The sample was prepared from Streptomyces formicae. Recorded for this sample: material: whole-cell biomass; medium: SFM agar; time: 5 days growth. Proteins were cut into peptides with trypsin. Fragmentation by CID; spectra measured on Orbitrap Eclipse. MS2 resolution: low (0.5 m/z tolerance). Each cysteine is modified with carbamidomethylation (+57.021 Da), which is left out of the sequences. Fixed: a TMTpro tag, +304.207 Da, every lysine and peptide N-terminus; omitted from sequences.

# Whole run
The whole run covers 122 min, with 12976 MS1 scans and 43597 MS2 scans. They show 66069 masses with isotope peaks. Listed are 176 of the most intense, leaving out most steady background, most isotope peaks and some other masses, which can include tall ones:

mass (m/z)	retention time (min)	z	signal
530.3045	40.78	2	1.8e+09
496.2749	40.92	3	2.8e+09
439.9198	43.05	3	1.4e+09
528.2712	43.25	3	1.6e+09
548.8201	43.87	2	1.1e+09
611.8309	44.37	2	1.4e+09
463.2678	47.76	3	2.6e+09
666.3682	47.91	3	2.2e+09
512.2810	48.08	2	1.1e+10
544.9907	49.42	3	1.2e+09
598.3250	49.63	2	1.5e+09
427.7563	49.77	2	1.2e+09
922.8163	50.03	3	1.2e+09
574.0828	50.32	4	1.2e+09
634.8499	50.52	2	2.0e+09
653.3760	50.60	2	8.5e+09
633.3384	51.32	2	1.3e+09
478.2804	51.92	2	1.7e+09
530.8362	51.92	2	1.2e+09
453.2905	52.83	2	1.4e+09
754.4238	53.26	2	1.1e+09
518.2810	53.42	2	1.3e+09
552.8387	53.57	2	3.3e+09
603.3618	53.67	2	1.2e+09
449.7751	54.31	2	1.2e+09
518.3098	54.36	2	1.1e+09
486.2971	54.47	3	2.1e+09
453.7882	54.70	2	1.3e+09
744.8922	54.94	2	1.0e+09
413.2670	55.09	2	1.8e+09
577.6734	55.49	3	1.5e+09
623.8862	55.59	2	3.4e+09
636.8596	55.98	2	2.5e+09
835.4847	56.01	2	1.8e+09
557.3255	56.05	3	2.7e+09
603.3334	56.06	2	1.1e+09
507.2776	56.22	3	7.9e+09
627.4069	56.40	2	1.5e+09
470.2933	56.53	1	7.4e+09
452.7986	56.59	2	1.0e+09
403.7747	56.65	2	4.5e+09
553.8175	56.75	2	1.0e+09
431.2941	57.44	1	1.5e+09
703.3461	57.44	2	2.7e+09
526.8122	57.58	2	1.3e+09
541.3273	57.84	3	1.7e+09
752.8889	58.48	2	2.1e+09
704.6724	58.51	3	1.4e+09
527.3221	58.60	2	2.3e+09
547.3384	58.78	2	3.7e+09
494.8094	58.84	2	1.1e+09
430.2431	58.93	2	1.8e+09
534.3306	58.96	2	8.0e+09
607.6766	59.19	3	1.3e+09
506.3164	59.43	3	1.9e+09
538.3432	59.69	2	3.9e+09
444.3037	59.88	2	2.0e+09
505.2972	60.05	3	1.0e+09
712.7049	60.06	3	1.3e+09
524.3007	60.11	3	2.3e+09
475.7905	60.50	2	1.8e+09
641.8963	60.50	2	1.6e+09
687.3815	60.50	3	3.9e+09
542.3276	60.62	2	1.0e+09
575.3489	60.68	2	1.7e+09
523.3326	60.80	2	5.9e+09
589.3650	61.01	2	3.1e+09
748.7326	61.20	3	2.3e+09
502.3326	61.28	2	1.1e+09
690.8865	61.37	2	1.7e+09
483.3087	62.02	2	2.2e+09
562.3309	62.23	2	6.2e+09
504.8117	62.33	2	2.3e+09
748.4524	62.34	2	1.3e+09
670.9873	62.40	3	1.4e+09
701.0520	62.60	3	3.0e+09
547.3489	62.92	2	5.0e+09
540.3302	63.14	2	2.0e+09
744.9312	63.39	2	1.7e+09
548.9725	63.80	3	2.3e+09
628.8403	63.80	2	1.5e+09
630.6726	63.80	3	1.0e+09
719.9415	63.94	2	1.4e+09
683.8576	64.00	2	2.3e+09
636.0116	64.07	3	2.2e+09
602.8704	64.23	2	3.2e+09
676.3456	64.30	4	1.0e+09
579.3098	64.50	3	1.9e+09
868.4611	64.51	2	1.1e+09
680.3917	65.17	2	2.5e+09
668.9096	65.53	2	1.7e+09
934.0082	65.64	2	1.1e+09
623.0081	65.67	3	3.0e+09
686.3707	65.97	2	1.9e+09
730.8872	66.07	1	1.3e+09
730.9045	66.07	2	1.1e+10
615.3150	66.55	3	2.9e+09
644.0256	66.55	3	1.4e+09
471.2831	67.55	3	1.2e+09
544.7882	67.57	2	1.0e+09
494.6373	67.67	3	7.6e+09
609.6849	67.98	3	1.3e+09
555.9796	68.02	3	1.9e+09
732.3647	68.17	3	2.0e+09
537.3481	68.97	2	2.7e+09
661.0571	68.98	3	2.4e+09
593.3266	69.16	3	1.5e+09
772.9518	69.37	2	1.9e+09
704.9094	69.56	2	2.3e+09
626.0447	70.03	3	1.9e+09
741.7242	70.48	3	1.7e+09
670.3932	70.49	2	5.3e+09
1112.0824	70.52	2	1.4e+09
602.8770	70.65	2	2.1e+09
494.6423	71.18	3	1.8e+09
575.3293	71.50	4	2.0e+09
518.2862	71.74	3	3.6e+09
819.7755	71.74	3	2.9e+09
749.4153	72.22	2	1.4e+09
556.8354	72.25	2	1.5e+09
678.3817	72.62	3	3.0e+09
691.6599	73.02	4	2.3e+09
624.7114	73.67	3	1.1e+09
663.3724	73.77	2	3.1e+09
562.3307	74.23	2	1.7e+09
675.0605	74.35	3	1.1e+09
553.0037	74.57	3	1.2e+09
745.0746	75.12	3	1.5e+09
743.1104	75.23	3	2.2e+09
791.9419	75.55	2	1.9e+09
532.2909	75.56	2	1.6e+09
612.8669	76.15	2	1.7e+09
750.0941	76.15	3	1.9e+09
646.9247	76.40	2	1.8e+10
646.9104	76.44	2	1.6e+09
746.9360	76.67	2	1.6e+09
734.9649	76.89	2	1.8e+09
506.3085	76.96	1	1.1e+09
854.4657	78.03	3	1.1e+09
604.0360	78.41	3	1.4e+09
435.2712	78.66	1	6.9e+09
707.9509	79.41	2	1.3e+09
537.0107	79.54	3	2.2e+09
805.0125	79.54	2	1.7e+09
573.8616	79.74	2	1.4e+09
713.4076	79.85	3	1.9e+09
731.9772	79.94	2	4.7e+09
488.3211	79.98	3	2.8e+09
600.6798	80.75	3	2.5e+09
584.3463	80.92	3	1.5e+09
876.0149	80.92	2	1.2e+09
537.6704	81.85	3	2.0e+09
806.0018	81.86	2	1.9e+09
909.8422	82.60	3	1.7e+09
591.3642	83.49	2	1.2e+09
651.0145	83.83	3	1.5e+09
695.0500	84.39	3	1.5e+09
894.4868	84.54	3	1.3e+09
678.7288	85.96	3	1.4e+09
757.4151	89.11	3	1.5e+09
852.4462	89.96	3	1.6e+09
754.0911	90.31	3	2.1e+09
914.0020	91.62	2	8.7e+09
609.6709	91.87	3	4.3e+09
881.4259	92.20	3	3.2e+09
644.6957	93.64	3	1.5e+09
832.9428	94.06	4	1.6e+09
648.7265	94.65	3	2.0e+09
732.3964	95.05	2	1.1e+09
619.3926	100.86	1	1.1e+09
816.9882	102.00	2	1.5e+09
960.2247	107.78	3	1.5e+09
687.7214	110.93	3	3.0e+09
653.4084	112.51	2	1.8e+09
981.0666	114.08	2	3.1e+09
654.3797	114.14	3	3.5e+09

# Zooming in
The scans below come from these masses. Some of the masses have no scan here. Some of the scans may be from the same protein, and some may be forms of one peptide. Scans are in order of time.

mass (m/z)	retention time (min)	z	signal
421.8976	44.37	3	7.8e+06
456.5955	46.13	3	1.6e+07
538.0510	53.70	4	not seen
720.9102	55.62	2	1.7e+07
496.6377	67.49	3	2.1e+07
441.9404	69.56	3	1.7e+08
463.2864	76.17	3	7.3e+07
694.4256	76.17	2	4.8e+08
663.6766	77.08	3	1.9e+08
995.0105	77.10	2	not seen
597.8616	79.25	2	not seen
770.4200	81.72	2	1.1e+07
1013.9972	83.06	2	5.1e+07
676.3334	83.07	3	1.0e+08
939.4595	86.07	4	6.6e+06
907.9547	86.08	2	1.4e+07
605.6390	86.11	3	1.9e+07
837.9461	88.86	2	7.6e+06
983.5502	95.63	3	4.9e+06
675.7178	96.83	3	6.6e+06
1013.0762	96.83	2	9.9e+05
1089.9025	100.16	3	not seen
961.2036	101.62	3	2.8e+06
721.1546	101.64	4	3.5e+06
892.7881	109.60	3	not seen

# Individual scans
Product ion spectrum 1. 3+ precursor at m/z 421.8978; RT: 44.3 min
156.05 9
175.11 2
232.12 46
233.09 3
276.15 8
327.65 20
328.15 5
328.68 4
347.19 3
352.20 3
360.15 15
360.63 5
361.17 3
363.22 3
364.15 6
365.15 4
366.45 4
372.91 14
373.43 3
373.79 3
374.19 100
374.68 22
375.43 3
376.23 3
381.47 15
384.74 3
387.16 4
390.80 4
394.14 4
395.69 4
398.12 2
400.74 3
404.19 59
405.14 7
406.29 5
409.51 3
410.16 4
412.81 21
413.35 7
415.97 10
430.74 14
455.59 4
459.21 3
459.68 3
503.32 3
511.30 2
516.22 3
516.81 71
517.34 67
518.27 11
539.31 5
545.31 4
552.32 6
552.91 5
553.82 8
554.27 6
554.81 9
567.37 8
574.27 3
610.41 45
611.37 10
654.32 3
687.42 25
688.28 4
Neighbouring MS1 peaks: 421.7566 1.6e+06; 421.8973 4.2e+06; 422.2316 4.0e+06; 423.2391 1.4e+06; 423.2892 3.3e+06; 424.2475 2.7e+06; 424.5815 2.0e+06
First choice: AYAHLGDGR (0.99)
Source protein: Putative transcriptional regulator (KY5_1389c, A0A291Q4I0)
Fragment ions: 175.11: y1 | 232.12: y2 | 327.65: y6++ | 347.19: y3 | 374.19: b4++ | 376.23: b1 | 404.19: y4 | 405.14: y4 isotope | 415.97: precursor-H2O+++ | 430.74: b5++ | 511.30: a2 | 516.81: b7++ | 517.34: y5 | 518.27: y5 isotope | 539.31: b2 | 610.41: b3 | 611.37: b3 isotope | 654.32: y6

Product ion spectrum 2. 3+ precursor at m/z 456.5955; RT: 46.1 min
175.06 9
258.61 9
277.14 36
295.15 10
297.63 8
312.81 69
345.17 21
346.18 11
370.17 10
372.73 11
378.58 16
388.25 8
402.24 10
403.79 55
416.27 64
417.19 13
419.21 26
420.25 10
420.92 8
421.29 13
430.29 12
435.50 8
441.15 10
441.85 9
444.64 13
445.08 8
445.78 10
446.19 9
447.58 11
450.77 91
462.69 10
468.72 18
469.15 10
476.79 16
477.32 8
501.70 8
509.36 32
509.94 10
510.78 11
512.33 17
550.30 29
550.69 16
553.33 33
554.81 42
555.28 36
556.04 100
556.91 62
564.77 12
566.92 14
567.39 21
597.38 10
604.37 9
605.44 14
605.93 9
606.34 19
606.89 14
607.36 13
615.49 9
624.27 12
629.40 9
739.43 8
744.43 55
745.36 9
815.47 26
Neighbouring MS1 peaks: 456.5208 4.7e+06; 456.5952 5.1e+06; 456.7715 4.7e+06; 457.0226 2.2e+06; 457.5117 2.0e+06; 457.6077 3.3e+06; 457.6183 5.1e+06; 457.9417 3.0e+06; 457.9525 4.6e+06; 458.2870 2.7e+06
First choice: GGPLDAHAVAR (0.99)
Source protein: non-specific serine/threonine protein kinase (KY5_4865, A0A291QEK8)
Fragment ions: 175.06: y1 | 277.14: y5++ | 312.81: y6++ | 345.17: y3 | 370.17: y7++ | 372.73: b5++ | 416.27: y4 | 417.19: y4 isotope | 419.21: b2 | 420.25: b2 isotope | 450.77: precursor-H2O+++ | 476.79: b7++ | 512.33: b8++ | 553.33: y5 | 597.38: b10++ | 624.27: y6 | 629.40: b4 | 739.43: y7 | 744.43: b5 | 745.36: b5 isotope | 815.47: b6

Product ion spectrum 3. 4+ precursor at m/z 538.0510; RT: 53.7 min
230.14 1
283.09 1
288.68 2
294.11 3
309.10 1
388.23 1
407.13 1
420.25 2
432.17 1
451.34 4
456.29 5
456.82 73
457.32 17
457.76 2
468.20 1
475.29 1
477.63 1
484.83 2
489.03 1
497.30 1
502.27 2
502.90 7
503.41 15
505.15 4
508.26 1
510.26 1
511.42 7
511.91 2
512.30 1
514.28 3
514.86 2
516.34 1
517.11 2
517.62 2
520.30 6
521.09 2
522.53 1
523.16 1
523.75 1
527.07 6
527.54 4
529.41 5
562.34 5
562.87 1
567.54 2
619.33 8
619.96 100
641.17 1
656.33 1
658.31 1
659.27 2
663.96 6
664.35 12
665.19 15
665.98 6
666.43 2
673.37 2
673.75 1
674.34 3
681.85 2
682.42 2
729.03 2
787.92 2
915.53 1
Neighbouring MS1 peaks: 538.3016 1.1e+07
First choice: not identified

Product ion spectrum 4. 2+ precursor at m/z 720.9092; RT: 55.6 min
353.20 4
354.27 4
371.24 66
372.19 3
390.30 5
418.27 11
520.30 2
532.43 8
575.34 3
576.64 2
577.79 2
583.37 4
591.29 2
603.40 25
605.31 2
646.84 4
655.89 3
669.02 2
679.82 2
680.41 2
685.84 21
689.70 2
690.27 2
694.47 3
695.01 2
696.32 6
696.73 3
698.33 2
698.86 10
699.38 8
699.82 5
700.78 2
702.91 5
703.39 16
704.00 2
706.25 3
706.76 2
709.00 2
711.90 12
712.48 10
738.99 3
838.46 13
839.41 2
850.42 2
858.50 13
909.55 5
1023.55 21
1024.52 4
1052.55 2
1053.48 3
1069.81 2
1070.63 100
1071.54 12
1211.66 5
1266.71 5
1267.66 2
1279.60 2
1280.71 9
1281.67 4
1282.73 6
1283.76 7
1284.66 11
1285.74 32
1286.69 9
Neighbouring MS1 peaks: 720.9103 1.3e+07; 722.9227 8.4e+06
First choice: INAPGTPDPVR (0.99)
Source protein: Putative serine/threonine protein kinase (KY5_6181c, A0A291QHK2)
Fragment ions: 353.20: y3-H2O | 371.24: y3 | 372.19: y3 isotope | 390.30: a1 | 418.27: b1 | 532.43: b2 | 575.34: a3 | 583.37: y5 | 603.40: b3 | 711.90: precursor-H2O++ | 838.46: y8 | 839.41: y8 isotope | 858.50: b6 | 909.55: y9 | 1023.55: y10 | 1024.52: y10 isotope | 1052.55: b8-H2O | 1053.48: b8-NH3 | 1070.63: b8 | 1071.54: b8 isotope | 1266.71: b10 | 1267.66: b10 isotope

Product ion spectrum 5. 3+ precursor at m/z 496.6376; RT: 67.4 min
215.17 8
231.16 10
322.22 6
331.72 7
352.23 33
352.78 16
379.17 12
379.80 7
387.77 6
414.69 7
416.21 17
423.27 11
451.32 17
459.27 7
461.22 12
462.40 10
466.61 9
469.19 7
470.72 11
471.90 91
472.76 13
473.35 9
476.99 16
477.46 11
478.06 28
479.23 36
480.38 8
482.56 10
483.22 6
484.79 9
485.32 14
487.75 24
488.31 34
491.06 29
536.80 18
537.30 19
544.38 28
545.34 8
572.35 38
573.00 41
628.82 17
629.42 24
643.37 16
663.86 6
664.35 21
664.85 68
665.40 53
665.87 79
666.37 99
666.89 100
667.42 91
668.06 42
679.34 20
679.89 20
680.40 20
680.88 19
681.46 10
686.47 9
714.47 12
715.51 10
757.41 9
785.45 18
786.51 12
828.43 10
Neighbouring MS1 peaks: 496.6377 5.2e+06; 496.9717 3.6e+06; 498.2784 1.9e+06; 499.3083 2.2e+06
First choice: RLEAAVQALRG (0.99)
Source protein: Catalase (KY5_5332, A0A291QEX1)
Fragment ions: 215.17: y2-NH3 | 231.16: b1++ | 322.22: y6++ | 352.23: b3++ | 387.77: b4++ | 416.21: y4 | 423.27: b5++ | 461.22: b1 | 471.90: b10+++ | 536.80: b7++ | 544.38: y5 | 545.34: y5 isotope | 572.35: b8++ | 628.82: b9++ | 643.37: y6 | 686.47: b3-NH3 | 714.47: y7 | 757.41: b4-NH3 | 785.45: y8

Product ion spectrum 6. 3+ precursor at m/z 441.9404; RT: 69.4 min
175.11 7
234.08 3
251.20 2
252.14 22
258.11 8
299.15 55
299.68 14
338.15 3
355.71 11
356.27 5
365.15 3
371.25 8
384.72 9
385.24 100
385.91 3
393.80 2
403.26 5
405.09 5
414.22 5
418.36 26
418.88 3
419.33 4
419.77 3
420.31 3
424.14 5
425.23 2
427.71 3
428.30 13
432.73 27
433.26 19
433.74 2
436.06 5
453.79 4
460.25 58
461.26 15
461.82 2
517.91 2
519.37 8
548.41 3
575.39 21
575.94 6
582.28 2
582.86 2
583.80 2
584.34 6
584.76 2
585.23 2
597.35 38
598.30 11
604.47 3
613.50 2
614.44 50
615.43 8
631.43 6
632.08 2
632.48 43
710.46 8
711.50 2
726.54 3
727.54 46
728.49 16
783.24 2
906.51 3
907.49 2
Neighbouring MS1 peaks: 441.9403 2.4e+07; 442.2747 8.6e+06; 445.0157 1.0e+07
First choice: LPVLHGIDR (0.80); or IPVLHGIDR (0.15)
Source protein: N-acylneuraminate cytidylyltransferase (KY5_4997, A0A291QF02)
Fragment ions for the leading candidate: 175.11: y1 | 299.15: y5++ | 355.71: y6++ | 385.24: y3-H2O | 403.26: y3 | 418.36: b1 | 432.73: b5++ | 453.79: y8++ | 460.25: y4 | 575.39: b8++ | 597.35: y5 | 598.30: y5 isotope | 614.44: b3 | 615.43: b3 isotope | 710.46: y6 | 711.50: y6 isotope | 727.54: b4 | 728.49: b4 isotope | 906.51: y8 | 907.49: y8 isotope

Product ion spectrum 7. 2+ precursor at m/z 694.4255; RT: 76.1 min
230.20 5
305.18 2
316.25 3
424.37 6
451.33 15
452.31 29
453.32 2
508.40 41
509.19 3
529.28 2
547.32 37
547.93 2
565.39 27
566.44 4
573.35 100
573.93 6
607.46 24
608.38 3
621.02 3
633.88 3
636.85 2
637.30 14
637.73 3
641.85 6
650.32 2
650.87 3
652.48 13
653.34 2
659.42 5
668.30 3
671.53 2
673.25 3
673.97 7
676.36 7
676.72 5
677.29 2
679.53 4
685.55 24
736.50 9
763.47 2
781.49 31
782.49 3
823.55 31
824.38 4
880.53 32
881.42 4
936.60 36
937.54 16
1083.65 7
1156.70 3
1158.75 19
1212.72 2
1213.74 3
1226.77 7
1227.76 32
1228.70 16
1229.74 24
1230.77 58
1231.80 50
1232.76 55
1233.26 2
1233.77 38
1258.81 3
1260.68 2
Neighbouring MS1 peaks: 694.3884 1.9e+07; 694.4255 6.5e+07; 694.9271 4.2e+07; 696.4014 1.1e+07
First choice: FLSEVGK (0.99)
Source protein: Catalase (KY5_5332, A0A291QEX1)
Fragment ions: 424.37: a1 | 451.33: y1 | 452.31: b1 | 453.32: b1 isotope | 508.40: y2 | 547.32: b2-H2O | 565.39: b2 | 566.44: b2 isotope | 607.46: y3 | 608.38: y3 isotope | 652.48: b3 | 653.34: b3 isotope | 685.55: precursor-H2O++ | 736.50: y4 | 763.47: b4-H2O | 781.49: b4 | 782.49: b4 isotope | 823.55: y5 | 824.38: y5 isotope | 880.53: b5 | 881.42: b5 isotope | 936.60: y6

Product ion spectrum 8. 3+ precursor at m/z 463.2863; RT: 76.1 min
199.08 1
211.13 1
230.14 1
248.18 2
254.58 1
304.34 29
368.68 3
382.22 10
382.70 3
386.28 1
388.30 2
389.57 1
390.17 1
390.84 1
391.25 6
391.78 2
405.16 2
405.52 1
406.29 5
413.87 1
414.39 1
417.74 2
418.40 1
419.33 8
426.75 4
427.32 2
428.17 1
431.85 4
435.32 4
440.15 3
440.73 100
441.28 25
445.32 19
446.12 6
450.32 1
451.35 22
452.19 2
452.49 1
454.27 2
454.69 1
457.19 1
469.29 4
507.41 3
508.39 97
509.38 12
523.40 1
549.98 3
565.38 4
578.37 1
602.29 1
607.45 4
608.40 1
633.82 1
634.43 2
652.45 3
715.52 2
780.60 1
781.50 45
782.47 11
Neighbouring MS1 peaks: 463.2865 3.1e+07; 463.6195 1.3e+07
Same neutral mass as scan 7, in a different charge state and at about the same time. The peaks in common include that scan's b2, b3, b4, y1, y2 and y3.
First choice: FLSEVGK (0.99)
Source protein: Catalase (KY5_5332, A0A291QEX1)
Fragment ions: 304.34: y3++ | 368.68: y4++ | 382.22: b4-H2O++ | 391.25: b4++ | 431.85: b5-H2O++ | 440.73: b5++ | 451.35: y1 | 508.39: y2 | 509.38: y2 isotope | 565.38: b2 | 607.45: y3 | 608.40: y3 isotope | 634.43: b3-H2O | 652.45: b3 | 781.50: b4 | 782.47: b4 isotope

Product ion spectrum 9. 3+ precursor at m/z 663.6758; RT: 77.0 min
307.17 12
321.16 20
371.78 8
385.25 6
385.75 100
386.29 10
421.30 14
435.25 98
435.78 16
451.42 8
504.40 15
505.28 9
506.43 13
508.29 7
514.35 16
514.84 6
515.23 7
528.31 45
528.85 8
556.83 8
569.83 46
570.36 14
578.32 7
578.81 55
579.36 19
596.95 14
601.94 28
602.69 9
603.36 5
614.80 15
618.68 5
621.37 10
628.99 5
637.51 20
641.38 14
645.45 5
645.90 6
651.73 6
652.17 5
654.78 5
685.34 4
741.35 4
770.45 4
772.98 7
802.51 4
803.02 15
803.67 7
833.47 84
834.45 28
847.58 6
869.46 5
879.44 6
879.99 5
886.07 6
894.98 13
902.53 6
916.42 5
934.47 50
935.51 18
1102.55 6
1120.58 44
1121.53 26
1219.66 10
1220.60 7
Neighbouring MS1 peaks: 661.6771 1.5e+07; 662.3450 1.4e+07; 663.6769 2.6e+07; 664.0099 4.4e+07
First choice: AAGHEVWTPDLFEGR (0.99)
Source protein: Dienelactone hydrolase family protein (J4032_26515, A0ABY3WSU6)
Fragment ions: 321.16: b4++ | 385.75: b5++ | 435.25: b6++ | 504.40: b3 | 508.29: y4 | 528.31: b7++ | 569.83: b8-H2O++ | 578.81: b8++ | 603.36: y5-H2O | 621.37: y5 | 641.38: b4 | 741.35: b11++ | 770.45: b5 | 833.47: y7 | 834.45: y7 isotope | 869.46: b6 | 879.44: b13++ | 934.47: y8 | 935.51: y8 isotope | 1102.55: y9-H2O | 1120.58: y9 | 1121.53: y9 isotope | 1219.66: y10 | 1220.60: y10 isotope

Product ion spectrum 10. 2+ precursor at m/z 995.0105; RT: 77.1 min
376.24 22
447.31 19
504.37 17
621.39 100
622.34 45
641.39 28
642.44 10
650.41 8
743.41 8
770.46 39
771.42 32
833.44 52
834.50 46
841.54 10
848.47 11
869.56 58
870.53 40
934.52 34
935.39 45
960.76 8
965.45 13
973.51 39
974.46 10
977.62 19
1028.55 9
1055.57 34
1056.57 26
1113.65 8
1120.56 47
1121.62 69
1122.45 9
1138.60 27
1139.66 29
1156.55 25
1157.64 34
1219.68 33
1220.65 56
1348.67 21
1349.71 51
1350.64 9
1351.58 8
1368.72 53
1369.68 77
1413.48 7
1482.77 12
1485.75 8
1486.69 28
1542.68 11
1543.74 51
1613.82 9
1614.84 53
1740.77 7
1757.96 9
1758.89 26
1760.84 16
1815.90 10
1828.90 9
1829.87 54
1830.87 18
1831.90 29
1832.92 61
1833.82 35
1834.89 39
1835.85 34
The same neutral mass as scan 9, at another charge and at about the same time. Recurring here: scan 9's b4, b5, b6, y5, y7, y8, y9 and y10.
First choice: AAGHEVWTPDLFEGR (0.99)
Source protein: Dienelactone hydrolase family protein (J4032_26515, A0ABY3WSU6)
Fragment ions: 376.24: b1 | 447.31: b2 | 504.37: b3 | 621.39: y5 | 622.34: y5 isotope | 641.39: b4 | 642.44: b4 isotope | 743.41: y12++ | 770.46: b5 | 833.44: y7 | 841.54: a6 | 869.56: b6 | 870.53: b6 isotope | 934.52: y8 | 1055.57: b7 | 1056.57: b7 isotope | 1120.56: y9 | 1138.60: b8-H2O | 1156.55: b8 | 1219.68: y10 | 1348.67: y11 | 1368.72: b10 | 1485.75: y12 | 1542.68: y13 | 1613.82: y14 | 1740.77: b13-NH3 | 1757.96: b13

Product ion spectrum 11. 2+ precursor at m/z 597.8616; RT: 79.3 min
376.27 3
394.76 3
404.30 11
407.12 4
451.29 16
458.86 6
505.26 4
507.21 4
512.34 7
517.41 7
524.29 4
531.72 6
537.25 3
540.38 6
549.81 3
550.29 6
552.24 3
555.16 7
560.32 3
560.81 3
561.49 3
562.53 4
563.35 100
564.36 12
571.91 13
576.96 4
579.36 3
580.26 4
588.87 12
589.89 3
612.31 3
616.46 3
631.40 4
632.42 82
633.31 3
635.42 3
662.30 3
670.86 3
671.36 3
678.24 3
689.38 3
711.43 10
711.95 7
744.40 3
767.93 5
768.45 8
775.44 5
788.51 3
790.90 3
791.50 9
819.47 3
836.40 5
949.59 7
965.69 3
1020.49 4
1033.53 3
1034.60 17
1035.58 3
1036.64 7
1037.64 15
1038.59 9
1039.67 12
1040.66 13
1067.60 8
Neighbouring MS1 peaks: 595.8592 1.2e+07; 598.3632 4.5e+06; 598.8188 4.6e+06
First choice: VIDFGIAR (0.98)
Source protein: Putative serine/threonine protein kinase (KY5_6181c, A0A291QHK2)
Fragment ions: 376.27: a1 | 404.30: b1 | 517.41: b2 | 563.35: y5 | 564.36: y5 isotope | 588.87: precursor-H2O++ | 632.42: b3 | 633.31: b3 isotope | 791.50: y7 | 949.59: b6

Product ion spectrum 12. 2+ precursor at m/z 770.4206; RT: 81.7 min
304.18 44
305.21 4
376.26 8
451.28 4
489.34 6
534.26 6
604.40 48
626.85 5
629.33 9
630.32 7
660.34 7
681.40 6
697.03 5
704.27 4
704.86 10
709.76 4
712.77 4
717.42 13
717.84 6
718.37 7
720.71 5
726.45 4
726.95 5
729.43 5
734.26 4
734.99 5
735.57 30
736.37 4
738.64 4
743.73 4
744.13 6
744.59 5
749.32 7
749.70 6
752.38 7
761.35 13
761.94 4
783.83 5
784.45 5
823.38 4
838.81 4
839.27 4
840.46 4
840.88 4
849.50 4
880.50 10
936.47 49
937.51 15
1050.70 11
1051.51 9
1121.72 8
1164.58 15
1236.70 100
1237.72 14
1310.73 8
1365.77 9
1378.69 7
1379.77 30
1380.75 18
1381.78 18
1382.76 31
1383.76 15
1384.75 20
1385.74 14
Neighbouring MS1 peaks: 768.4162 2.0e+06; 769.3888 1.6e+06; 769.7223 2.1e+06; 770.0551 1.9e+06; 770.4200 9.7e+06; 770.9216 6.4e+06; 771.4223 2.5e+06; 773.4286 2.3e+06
First choice: ALDLYGLADER (0.99)
Source protein: Glycerol kinase (KY5_7303, A0A291QKV0)
Fragment ions: 304.18: y2 | 376.26: b1 | 489.34: b2 | 604.40: b3 | 660.34: y6 | 717.42: b4 | 761.35: precursor-H2O++ | 823.38: y7 | 880.50: b5 | 936.47: y8 | 1050.70: b7 | 1051.51: y9 | 1121.72: b8 | 1164.58: y10 | 1236.70: b9 | 1237.72: b9 isotope | 1365.77: b10

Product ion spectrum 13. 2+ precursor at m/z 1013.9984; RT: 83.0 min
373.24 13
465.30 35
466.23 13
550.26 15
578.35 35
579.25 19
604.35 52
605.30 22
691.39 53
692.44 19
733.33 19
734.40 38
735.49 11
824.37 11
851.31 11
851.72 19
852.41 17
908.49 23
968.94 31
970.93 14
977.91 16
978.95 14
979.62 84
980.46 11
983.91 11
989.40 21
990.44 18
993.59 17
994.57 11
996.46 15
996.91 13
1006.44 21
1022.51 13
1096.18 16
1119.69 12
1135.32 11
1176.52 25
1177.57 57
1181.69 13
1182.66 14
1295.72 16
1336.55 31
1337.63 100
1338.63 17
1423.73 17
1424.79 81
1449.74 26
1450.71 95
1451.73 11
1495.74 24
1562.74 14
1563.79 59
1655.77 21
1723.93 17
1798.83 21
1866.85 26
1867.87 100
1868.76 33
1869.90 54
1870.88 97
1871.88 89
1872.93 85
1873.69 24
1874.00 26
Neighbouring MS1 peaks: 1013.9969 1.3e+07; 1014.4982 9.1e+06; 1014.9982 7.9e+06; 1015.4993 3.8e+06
First choice: CILCGLCIEACPTR (0.99)
Source protein: NADH-quinone oxidoreductase subunit I (nuoI, A0A291QE48)
Fragment ions: 373.24: y3 | 465.30: b1 | 466.23: b1 isotope | 550.26: a2 | 578.35: b2 | 604.35: y5 | 605.30: y5 isotope | 691.39: b3 | 692.44: b3 isotope | 733.33: y6 | 908.49: b5 | 989.40: y8-NH3 | 993.59: a6 | 1006.44: y8 | 1119.69: y9 | 1176.52: y10 | 1181.69: b7 | 1336.55: y11 | 1423.73: b9 | 1449.74: y12 | 1562.74: y13

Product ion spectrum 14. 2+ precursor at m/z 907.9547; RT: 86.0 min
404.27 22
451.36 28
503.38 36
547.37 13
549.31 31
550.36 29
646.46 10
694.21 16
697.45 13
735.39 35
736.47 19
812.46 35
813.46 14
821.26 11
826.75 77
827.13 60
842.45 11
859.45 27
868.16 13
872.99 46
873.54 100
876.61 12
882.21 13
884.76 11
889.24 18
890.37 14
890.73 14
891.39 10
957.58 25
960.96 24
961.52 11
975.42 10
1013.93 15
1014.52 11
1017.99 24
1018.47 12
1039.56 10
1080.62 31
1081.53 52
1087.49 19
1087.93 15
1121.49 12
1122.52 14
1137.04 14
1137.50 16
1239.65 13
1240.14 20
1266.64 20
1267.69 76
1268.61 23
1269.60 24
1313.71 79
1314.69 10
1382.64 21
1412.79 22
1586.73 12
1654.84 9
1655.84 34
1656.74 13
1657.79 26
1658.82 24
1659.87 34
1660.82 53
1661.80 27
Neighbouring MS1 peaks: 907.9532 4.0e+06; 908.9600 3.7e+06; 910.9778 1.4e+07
First choice: EDGEPAAFFPFQR (0.90)
Source protein: BioF2-like acetyltransferase domain-containing protein (KY5_1596, A0A291Q594)
Fragment ions: 547.37: y4 | 549.31: b2 | 694.21: y5 | 735.39: b4 | 736.47: b4 isotope | 1080.62: y9 | 1121.49: b8 | 1266.64: y11

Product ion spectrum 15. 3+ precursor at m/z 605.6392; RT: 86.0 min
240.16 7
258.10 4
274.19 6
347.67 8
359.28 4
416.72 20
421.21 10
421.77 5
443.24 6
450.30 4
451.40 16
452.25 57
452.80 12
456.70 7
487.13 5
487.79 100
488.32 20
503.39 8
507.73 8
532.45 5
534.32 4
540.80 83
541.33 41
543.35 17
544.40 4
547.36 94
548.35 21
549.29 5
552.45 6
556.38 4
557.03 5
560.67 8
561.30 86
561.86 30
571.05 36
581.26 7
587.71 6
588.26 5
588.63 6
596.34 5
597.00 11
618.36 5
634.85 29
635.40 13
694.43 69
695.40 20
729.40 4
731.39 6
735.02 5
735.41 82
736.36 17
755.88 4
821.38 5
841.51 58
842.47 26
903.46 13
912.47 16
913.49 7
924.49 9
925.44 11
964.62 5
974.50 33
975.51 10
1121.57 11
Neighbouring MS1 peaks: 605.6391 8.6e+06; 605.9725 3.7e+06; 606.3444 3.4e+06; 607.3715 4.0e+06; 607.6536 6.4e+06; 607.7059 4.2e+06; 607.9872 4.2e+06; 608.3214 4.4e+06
Same neutral mass as scan 14, at another charge and at about the same time. Recurring here: that scan's b4, b8, y4 and y5.
First choice: EDGEPAAFFPFQR (0.99)
Source protein: BioF2-like acetyltransferase domain-containing protein (KY5_1596, A0A291Q594)
Fragment ions: 274.19: y4++ | 347.67: y5++ | 416.72: b5++ | 421.21: y6++ | 443.24: b6-H2O++ | 450.30: y3 | 452.25: b6++ | 456.70: y7++ | 487.79: b7++ | 540.80: y9++ | 547.36: y4 | 548.35: y4 isotope | 552.45: b8-H2O++ | 561.30: b8++ | 588.26: b3-H2O | 596.34: y10-H2O++ | 634.85: b9++ | 694.43: y5 | 695.40: y5 isotope | 735.41: b4 | 736.36: b4 isotope | 841.51: y6 | 842.47: y6 isotope | 903.46: b6 | 912.47: y7 | 913.49: y7 isotope | 974.50: b7 | 975.51: b7 isotope | 1121.57: b8

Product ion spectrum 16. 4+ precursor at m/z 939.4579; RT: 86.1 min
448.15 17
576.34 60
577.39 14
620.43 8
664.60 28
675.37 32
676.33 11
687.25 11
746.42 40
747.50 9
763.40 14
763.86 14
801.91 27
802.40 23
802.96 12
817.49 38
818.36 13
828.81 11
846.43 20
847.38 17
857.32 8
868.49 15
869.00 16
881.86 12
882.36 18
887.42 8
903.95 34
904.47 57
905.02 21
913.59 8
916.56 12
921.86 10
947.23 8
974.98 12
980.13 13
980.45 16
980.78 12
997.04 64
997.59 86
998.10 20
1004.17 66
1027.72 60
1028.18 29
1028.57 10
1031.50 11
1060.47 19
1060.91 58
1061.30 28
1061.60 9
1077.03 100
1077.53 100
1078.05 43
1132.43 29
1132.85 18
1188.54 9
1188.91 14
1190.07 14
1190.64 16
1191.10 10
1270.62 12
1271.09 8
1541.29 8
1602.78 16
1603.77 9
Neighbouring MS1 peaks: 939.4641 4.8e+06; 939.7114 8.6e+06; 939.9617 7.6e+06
First choice: TDVPEPDLRPTPLAWCPECGQDVAAVQSWR (0.99)
Source protein: DNA (cytosine-5-)-methyltransferase (KY5_2570, A0A291Q7R6)
Fragment ions: 448.15: y3 | 576.34: y4 | 577.39: y4 isotope | 620.43: b3 | 664.60: b9++ | 675.37: y5 | 676.33: y5 isotope | 746.42: y6 | 747.50: y6 isotope | 763.40: b11++ | 801.91: y14++ | 817.49: y7 | 818.36: y7 isotope | 846.43: b5 | 868.49: b13++ | 882.36: y15++ | 904.47: b14++ | 916.56: y8 | 974.98: y16++ | 997.04: b15++ | 1031.50: y9 | 1077.03: b16++ | 1190.07: b18++ | 1602.78: y14 | 1603.77: y14 isotope

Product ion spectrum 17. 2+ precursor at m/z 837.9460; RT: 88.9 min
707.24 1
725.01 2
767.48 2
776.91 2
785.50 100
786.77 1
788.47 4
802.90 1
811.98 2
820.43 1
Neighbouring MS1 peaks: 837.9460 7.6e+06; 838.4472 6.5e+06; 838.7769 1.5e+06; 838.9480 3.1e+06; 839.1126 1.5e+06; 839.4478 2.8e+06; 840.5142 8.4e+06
First choice: no reliable match

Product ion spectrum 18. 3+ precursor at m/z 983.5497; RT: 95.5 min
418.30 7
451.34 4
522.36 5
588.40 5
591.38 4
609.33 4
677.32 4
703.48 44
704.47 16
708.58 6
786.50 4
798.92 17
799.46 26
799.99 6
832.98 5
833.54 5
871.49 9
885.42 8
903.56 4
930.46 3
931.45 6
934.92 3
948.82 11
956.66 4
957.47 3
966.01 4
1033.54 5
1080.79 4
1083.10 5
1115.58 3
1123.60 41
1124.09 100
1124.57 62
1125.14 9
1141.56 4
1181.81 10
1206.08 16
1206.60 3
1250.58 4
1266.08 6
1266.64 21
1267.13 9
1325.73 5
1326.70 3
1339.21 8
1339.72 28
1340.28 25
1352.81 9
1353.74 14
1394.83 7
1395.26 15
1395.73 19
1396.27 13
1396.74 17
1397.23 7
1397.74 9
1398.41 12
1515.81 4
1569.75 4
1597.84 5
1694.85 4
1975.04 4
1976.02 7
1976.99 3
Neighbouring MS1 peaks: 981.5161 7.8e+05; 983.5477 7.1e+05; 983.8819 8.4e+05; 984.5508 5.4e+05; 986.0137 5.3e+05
First choice: IGLDPALPVGDAIPAWRPAAVYEPR (0.90)
Source protein: Glycerol kinase (KY5_7303, A0A291QKV0)
Fragment ions: 418.30: b1 | 588.40: b3 | 703.48: b4 | 704.47: b4 isotope | 798.92: y14++ | 871.49: b6 | 934.92: y17++ | 956.66: a7 | 1124.09: y21++ | 1266.64: y24++ | 1339.72: b23++ | 1352.81: b11 | 1394.83: y12-H2O | 1395.73: y12-NH3 | 1694.85: y15-NH3

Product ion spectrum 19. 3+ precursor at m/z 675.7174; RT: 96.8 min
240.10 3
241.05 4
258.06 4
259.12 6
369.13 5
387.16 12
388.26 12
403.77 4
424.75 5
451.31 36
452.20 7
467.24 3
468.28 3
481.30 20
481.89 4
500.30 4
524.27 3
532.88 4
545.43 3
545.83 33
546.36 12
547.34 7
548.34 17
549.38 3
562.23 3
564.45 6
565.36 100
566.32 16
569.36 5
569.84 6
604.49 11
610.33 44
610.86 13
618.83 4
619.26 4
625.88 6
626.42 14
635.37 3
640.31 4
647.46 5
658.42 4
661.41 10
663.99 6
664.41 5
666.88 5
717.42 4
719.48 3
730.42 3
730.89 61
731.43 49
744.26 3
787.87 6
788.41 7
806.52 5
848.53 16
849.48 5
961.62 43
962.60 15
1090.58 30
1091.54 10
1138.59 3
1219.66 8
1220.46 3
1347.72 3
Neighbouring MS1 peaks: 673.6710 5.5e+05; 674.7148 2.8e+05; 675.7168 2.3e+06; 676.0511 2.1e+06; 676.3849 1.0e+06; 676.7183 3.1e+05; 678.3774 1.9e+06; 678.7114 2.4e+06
First choice: SIVDEIEEQLNK (0.99)
Source protein: Ribosomal silencing factor RsfS (rsfS, A0A291Q8A2)
Fragment ions: 403.77: y4++ | 451.31: y1 | 452.20: y1 isotope | 481.30: b6++ | 532.88: y6++ | 545.83: b7++ | 548.34: y2-NH3 | 549.38: y2-NH3 isotope | 565.36: y2 | 566.32: y2 isotope | 604.49: b3 | 610.33: b8++ | 661.41: y3-NH3 | 719.48: b4 | 730.89: b10++ | 787.87: b11++ | 806.52: y4 | 848.53: b5 | 849.48: b5 isotope | 961.62: b6 | 962.60: b6 isotope | 1090.58: b7 | 1091.54: b7 isotope | 1219.66: b8 | 1347.72: b9

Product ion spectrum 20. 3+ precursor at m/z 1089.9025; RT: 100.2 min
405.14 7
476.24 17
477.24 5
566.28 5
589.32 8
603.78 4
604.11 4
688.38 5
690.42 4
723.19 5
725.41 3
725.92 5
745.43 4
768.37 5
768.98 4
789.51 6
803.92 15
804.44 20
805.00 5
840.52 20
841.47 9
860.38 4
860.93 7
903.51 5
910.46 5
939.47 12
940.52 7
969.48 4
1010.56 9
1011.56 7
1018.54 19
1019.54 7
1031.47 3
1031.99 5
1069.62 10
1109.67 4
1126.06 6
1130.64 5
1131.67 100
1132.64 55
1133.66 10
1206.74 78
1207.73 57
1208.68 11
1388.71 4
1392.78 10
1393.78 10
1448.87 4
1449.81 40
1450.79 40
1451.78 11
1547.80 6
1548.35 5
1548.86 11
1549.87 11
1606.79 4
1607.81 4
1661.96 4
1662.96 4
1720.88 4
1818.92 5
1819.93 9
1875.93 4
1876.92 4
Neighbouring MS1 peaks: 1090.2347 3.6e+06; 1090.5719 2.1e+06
First choice: VGNDVNDLPCFALVGWPVAVGSAHDVVR (0.99)
Source protein: N-acylneuraminate cytidylyltransferase (KY5_4997, A0A291QF02)
Fragment ions: 603.78: y12++ | 690.42: b4 | 725.41: y14++ | 789.51: b5 | 803.92: b12++ | 840.52: y8 | 841.47: y8 isotope | 903.51: b6 | 939.47: y9 | 1010.56: y10 | 1018.54: b7 | 1019.54: b7 isotope | 1031.47: b16++ | 1109.67: y11 | 1131.67: b8 | 1132.64: b8 isotope | 1206.74: y12 | 1207.73: y12 isotope | 1388.71: b10 | 1392.78: y13 | 1393.78: y13 isotope | 1449.81: y14 | 1450.79: y14 isotope | 1548.86: y15 | 1549.87: y15 isotope | 1606.79: b12 | 1607.81: b12 isotope | 1661.96: y16 | 1662.96: y16 isotope | 1818.92: b14 | 1875.93: b15 | 1876.92: b15 isotope

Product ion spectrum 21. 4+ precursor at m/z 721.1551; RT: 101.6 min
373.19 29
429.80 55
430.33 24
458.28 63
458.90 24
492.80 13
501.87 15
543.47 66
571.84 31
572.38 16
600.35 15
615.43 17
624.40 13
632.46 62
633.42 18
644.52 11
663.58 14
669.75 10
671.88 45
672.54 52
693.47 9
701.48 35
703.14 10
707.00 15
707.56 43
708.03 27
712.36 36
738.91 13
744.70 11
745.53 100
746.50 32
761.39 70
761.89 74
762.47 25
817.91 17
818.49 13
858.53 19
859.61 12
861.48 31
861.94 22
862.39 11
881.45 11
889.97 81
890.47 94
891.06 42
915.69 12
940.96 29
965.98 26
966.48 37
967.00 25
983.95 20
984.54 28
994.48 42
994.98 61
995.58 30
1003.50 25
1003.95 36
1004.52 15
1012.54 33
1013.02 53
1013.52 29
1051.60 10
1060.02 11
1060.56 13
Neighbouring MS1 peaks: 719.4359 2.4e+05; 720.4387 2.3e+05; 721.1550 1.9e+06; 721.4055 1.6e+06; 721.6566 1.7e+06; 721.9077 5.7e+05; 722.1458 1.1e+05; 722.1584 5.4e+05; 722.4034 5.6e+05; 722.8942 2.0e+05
First choice: DIVILGSTGSIGTQAIDLVLSHPDR (0.90)
Source protein: 1-deoxy-D-xylulose 5-phosphate reductoisomerase (dxr, A0A291QH61)
Fragment ions: 632.46: b3 | 633.42: b3 isotope | 745.53: b4 | 746.50: b4 isotope | 761.89: y14++ | 817.91: y15++ | 858.53: b5 | 861.48: y16++ | 890.47: y17++ | 915.69: b6 | 940.96: y18++ | 983.95: y19++ | 1013.02: y20++ | 1051.60: y9

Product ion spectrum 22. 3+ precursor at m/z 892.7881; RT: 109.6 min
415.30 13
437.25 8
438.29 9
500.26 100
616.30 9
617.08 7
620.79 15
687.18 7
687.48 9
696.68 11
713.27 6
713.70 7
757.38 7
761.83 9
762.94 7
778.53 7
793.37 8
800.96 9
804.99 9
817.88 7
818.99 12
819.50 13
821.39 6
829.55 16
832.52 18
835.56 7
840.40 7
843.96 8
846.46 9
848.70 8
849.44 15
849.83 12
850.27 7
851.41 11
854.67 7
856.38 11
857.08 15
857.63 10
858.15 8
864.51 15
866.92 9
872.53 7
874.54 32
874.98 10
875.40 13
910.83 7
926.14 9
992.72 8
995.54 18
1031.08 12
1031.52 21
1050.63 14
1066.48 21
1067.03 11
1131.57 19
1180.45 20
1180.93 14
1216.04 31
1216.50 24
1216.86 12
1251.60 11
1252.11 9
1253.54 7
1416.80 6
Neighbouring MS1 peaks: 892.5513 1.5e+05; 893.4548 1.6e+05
First choice: TYELSGDVAWSLAEYAAEVAAR (0.60)
Source protein: NADPH:quinone oxidoreductase 2 (KY5_4741c, A0A291QDH8), if the peptide is right
Fragment ions: 616.30: y6 | 687.48: y7 | 757.38: b11++ | 793.37: b4-H2O | 804.99: b12-H2O++ | 832.52: y8-H2O | 840.40: b13-H2O++ | 849.44: b13++ | 995.54: b15++ | 1031.08: b16++ | 1050.63: y10 | 1066.48: b17++ | 1180.45: b19++ | 1216.04: b20++ | 1251.60: b21++

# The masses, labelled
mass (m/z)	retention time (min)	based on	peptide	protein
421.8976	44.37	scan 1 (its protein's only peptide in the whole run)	AYAHLGDGR	Putative transcriptional regulator (A0A291Q4I0) (rests on one peptide)
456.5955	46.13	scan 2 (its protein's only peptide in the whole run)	GGPLDAHAVAR	non-specific serine/threonine protein kinase (A0A291QEK8) (rests on one peptide)
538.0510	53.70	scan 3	not assigned	-
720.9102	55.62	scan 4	INAPGTPDPVR	Putative serine/threonine protein kinase (A0A291QHK2)
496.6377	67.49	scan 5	RLEAAVQALRG	Catalase (A0A291QEX1)
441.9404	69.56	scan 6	LPVLHGIDR (I or L uncertain)	N-acylneuraminate cytidylyltransferase (A0A291QF02)
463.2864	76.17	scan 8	FLSEVGK	Catalase (A0A291QEX1)
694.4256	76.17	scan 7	FLSEVGK	Catalase (A0A291QEX1)
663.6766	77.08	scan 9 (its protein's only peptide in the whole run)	AAGHEVWTPDLFEGR	Dienelactone hydrolase family protein (A0ABY3WSU6) (rests on one peptide)
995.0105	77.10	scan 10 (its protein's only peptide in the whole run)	AAGHEVWTPDLFEGR	Dienelactone hydrolase family protein (A0ABY3WSU6) (rests on one peptide)
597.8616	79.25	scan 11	VIDFGIAR	Putative serine/threonine protein kinase (A0A291QHK2)
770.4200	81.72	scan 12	ALDLYGLADER	Glycerol kinase (A0A291QKV0)
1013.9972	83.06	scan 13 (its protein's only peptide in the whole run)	CILCGLCIEACPTR	nuoI (rests on one peptide)
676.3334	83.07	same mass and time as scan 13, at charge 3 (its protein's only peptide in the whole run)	CILCGLCIEACPTR	nuoI (rests on one peptide)
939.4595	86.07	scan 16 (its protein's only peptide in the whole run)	TDVPEPDLRPTPLAWCPECGQDVAAVQSWR	DNA (cytosine-5-)-methyltransferase (A0A291Q7R6) (rests on one peptide)
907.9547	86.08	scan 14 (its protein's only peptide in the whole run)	EDGEPAAFFPFQR	BioF2-like acetyltransferase domain-containing protein (A0A291Q594) (rests on one peptide)
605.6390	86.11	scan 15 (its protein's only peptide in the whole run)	EDGEPAAFFPFQR	BioF2-like acetyltransferase domain-containing protein (A0A291Q594) (rests on one peptide)
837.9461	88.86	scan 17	not assigned	-
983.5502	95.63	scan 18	IGLDPALPVGDAIPAWRPAAVYEPR	Glycerol kinase (A0A291QKV0)
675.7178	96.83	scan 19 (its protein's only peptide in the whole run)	SIVDEIEEQLNK	rsfS (rests on one peptide)
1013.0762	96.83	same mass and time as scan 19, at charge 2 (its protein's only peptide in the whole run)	SIVDEIEEQLNK	rsfS (rests on one peptide)
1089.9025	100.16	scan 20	VGNDVNDLPCFALVGWPVAVGSAHDVVR	N-acylneuraminate cytidylyltransferase (A0A291QF02)
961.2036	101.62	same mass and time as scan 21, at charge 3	DIVILGSTGSIGTQAIDLVLSHPDR	dxr
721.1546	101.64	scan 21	DIVILGSTGSIGTQAIDLVLSHPDR	dxr
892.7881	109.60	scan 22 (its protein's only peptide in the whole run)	TYELSGDVAWSLAEYAAEVAAR (uncertain)	NADPH:quinone oxidoreductase 2 (A0A291QDH8), if the peptide is right (rests on one peptide)

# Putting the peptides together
- Scans 4 and 11: 2 peptides of Putative serine/threonine protein kinase (KY5_6181c, A0A291QHK2). These scans cover residues 152-159 and 520-530 of its 543 residues.
- Scans 5, 7 and 8: 2 peptides of Catalase (KY5_5332, A0A291QEX1). These scans cover residues 84-90 and 479-489 of its 489 residues.
- Scans 6 and 20: 2 peptides of N-acylneuraminate cytidylyltransferase (KY5_4997, A0A291QF02). These scans cover residues 348-356 and 378-405 of its 438 residues.
- Scans 12 and 18: 2 peptides of Glycerol kinase (KY5_7303, A0A291QKV0). These scans cover residues 196-206 and 438-462 of its 488 residues.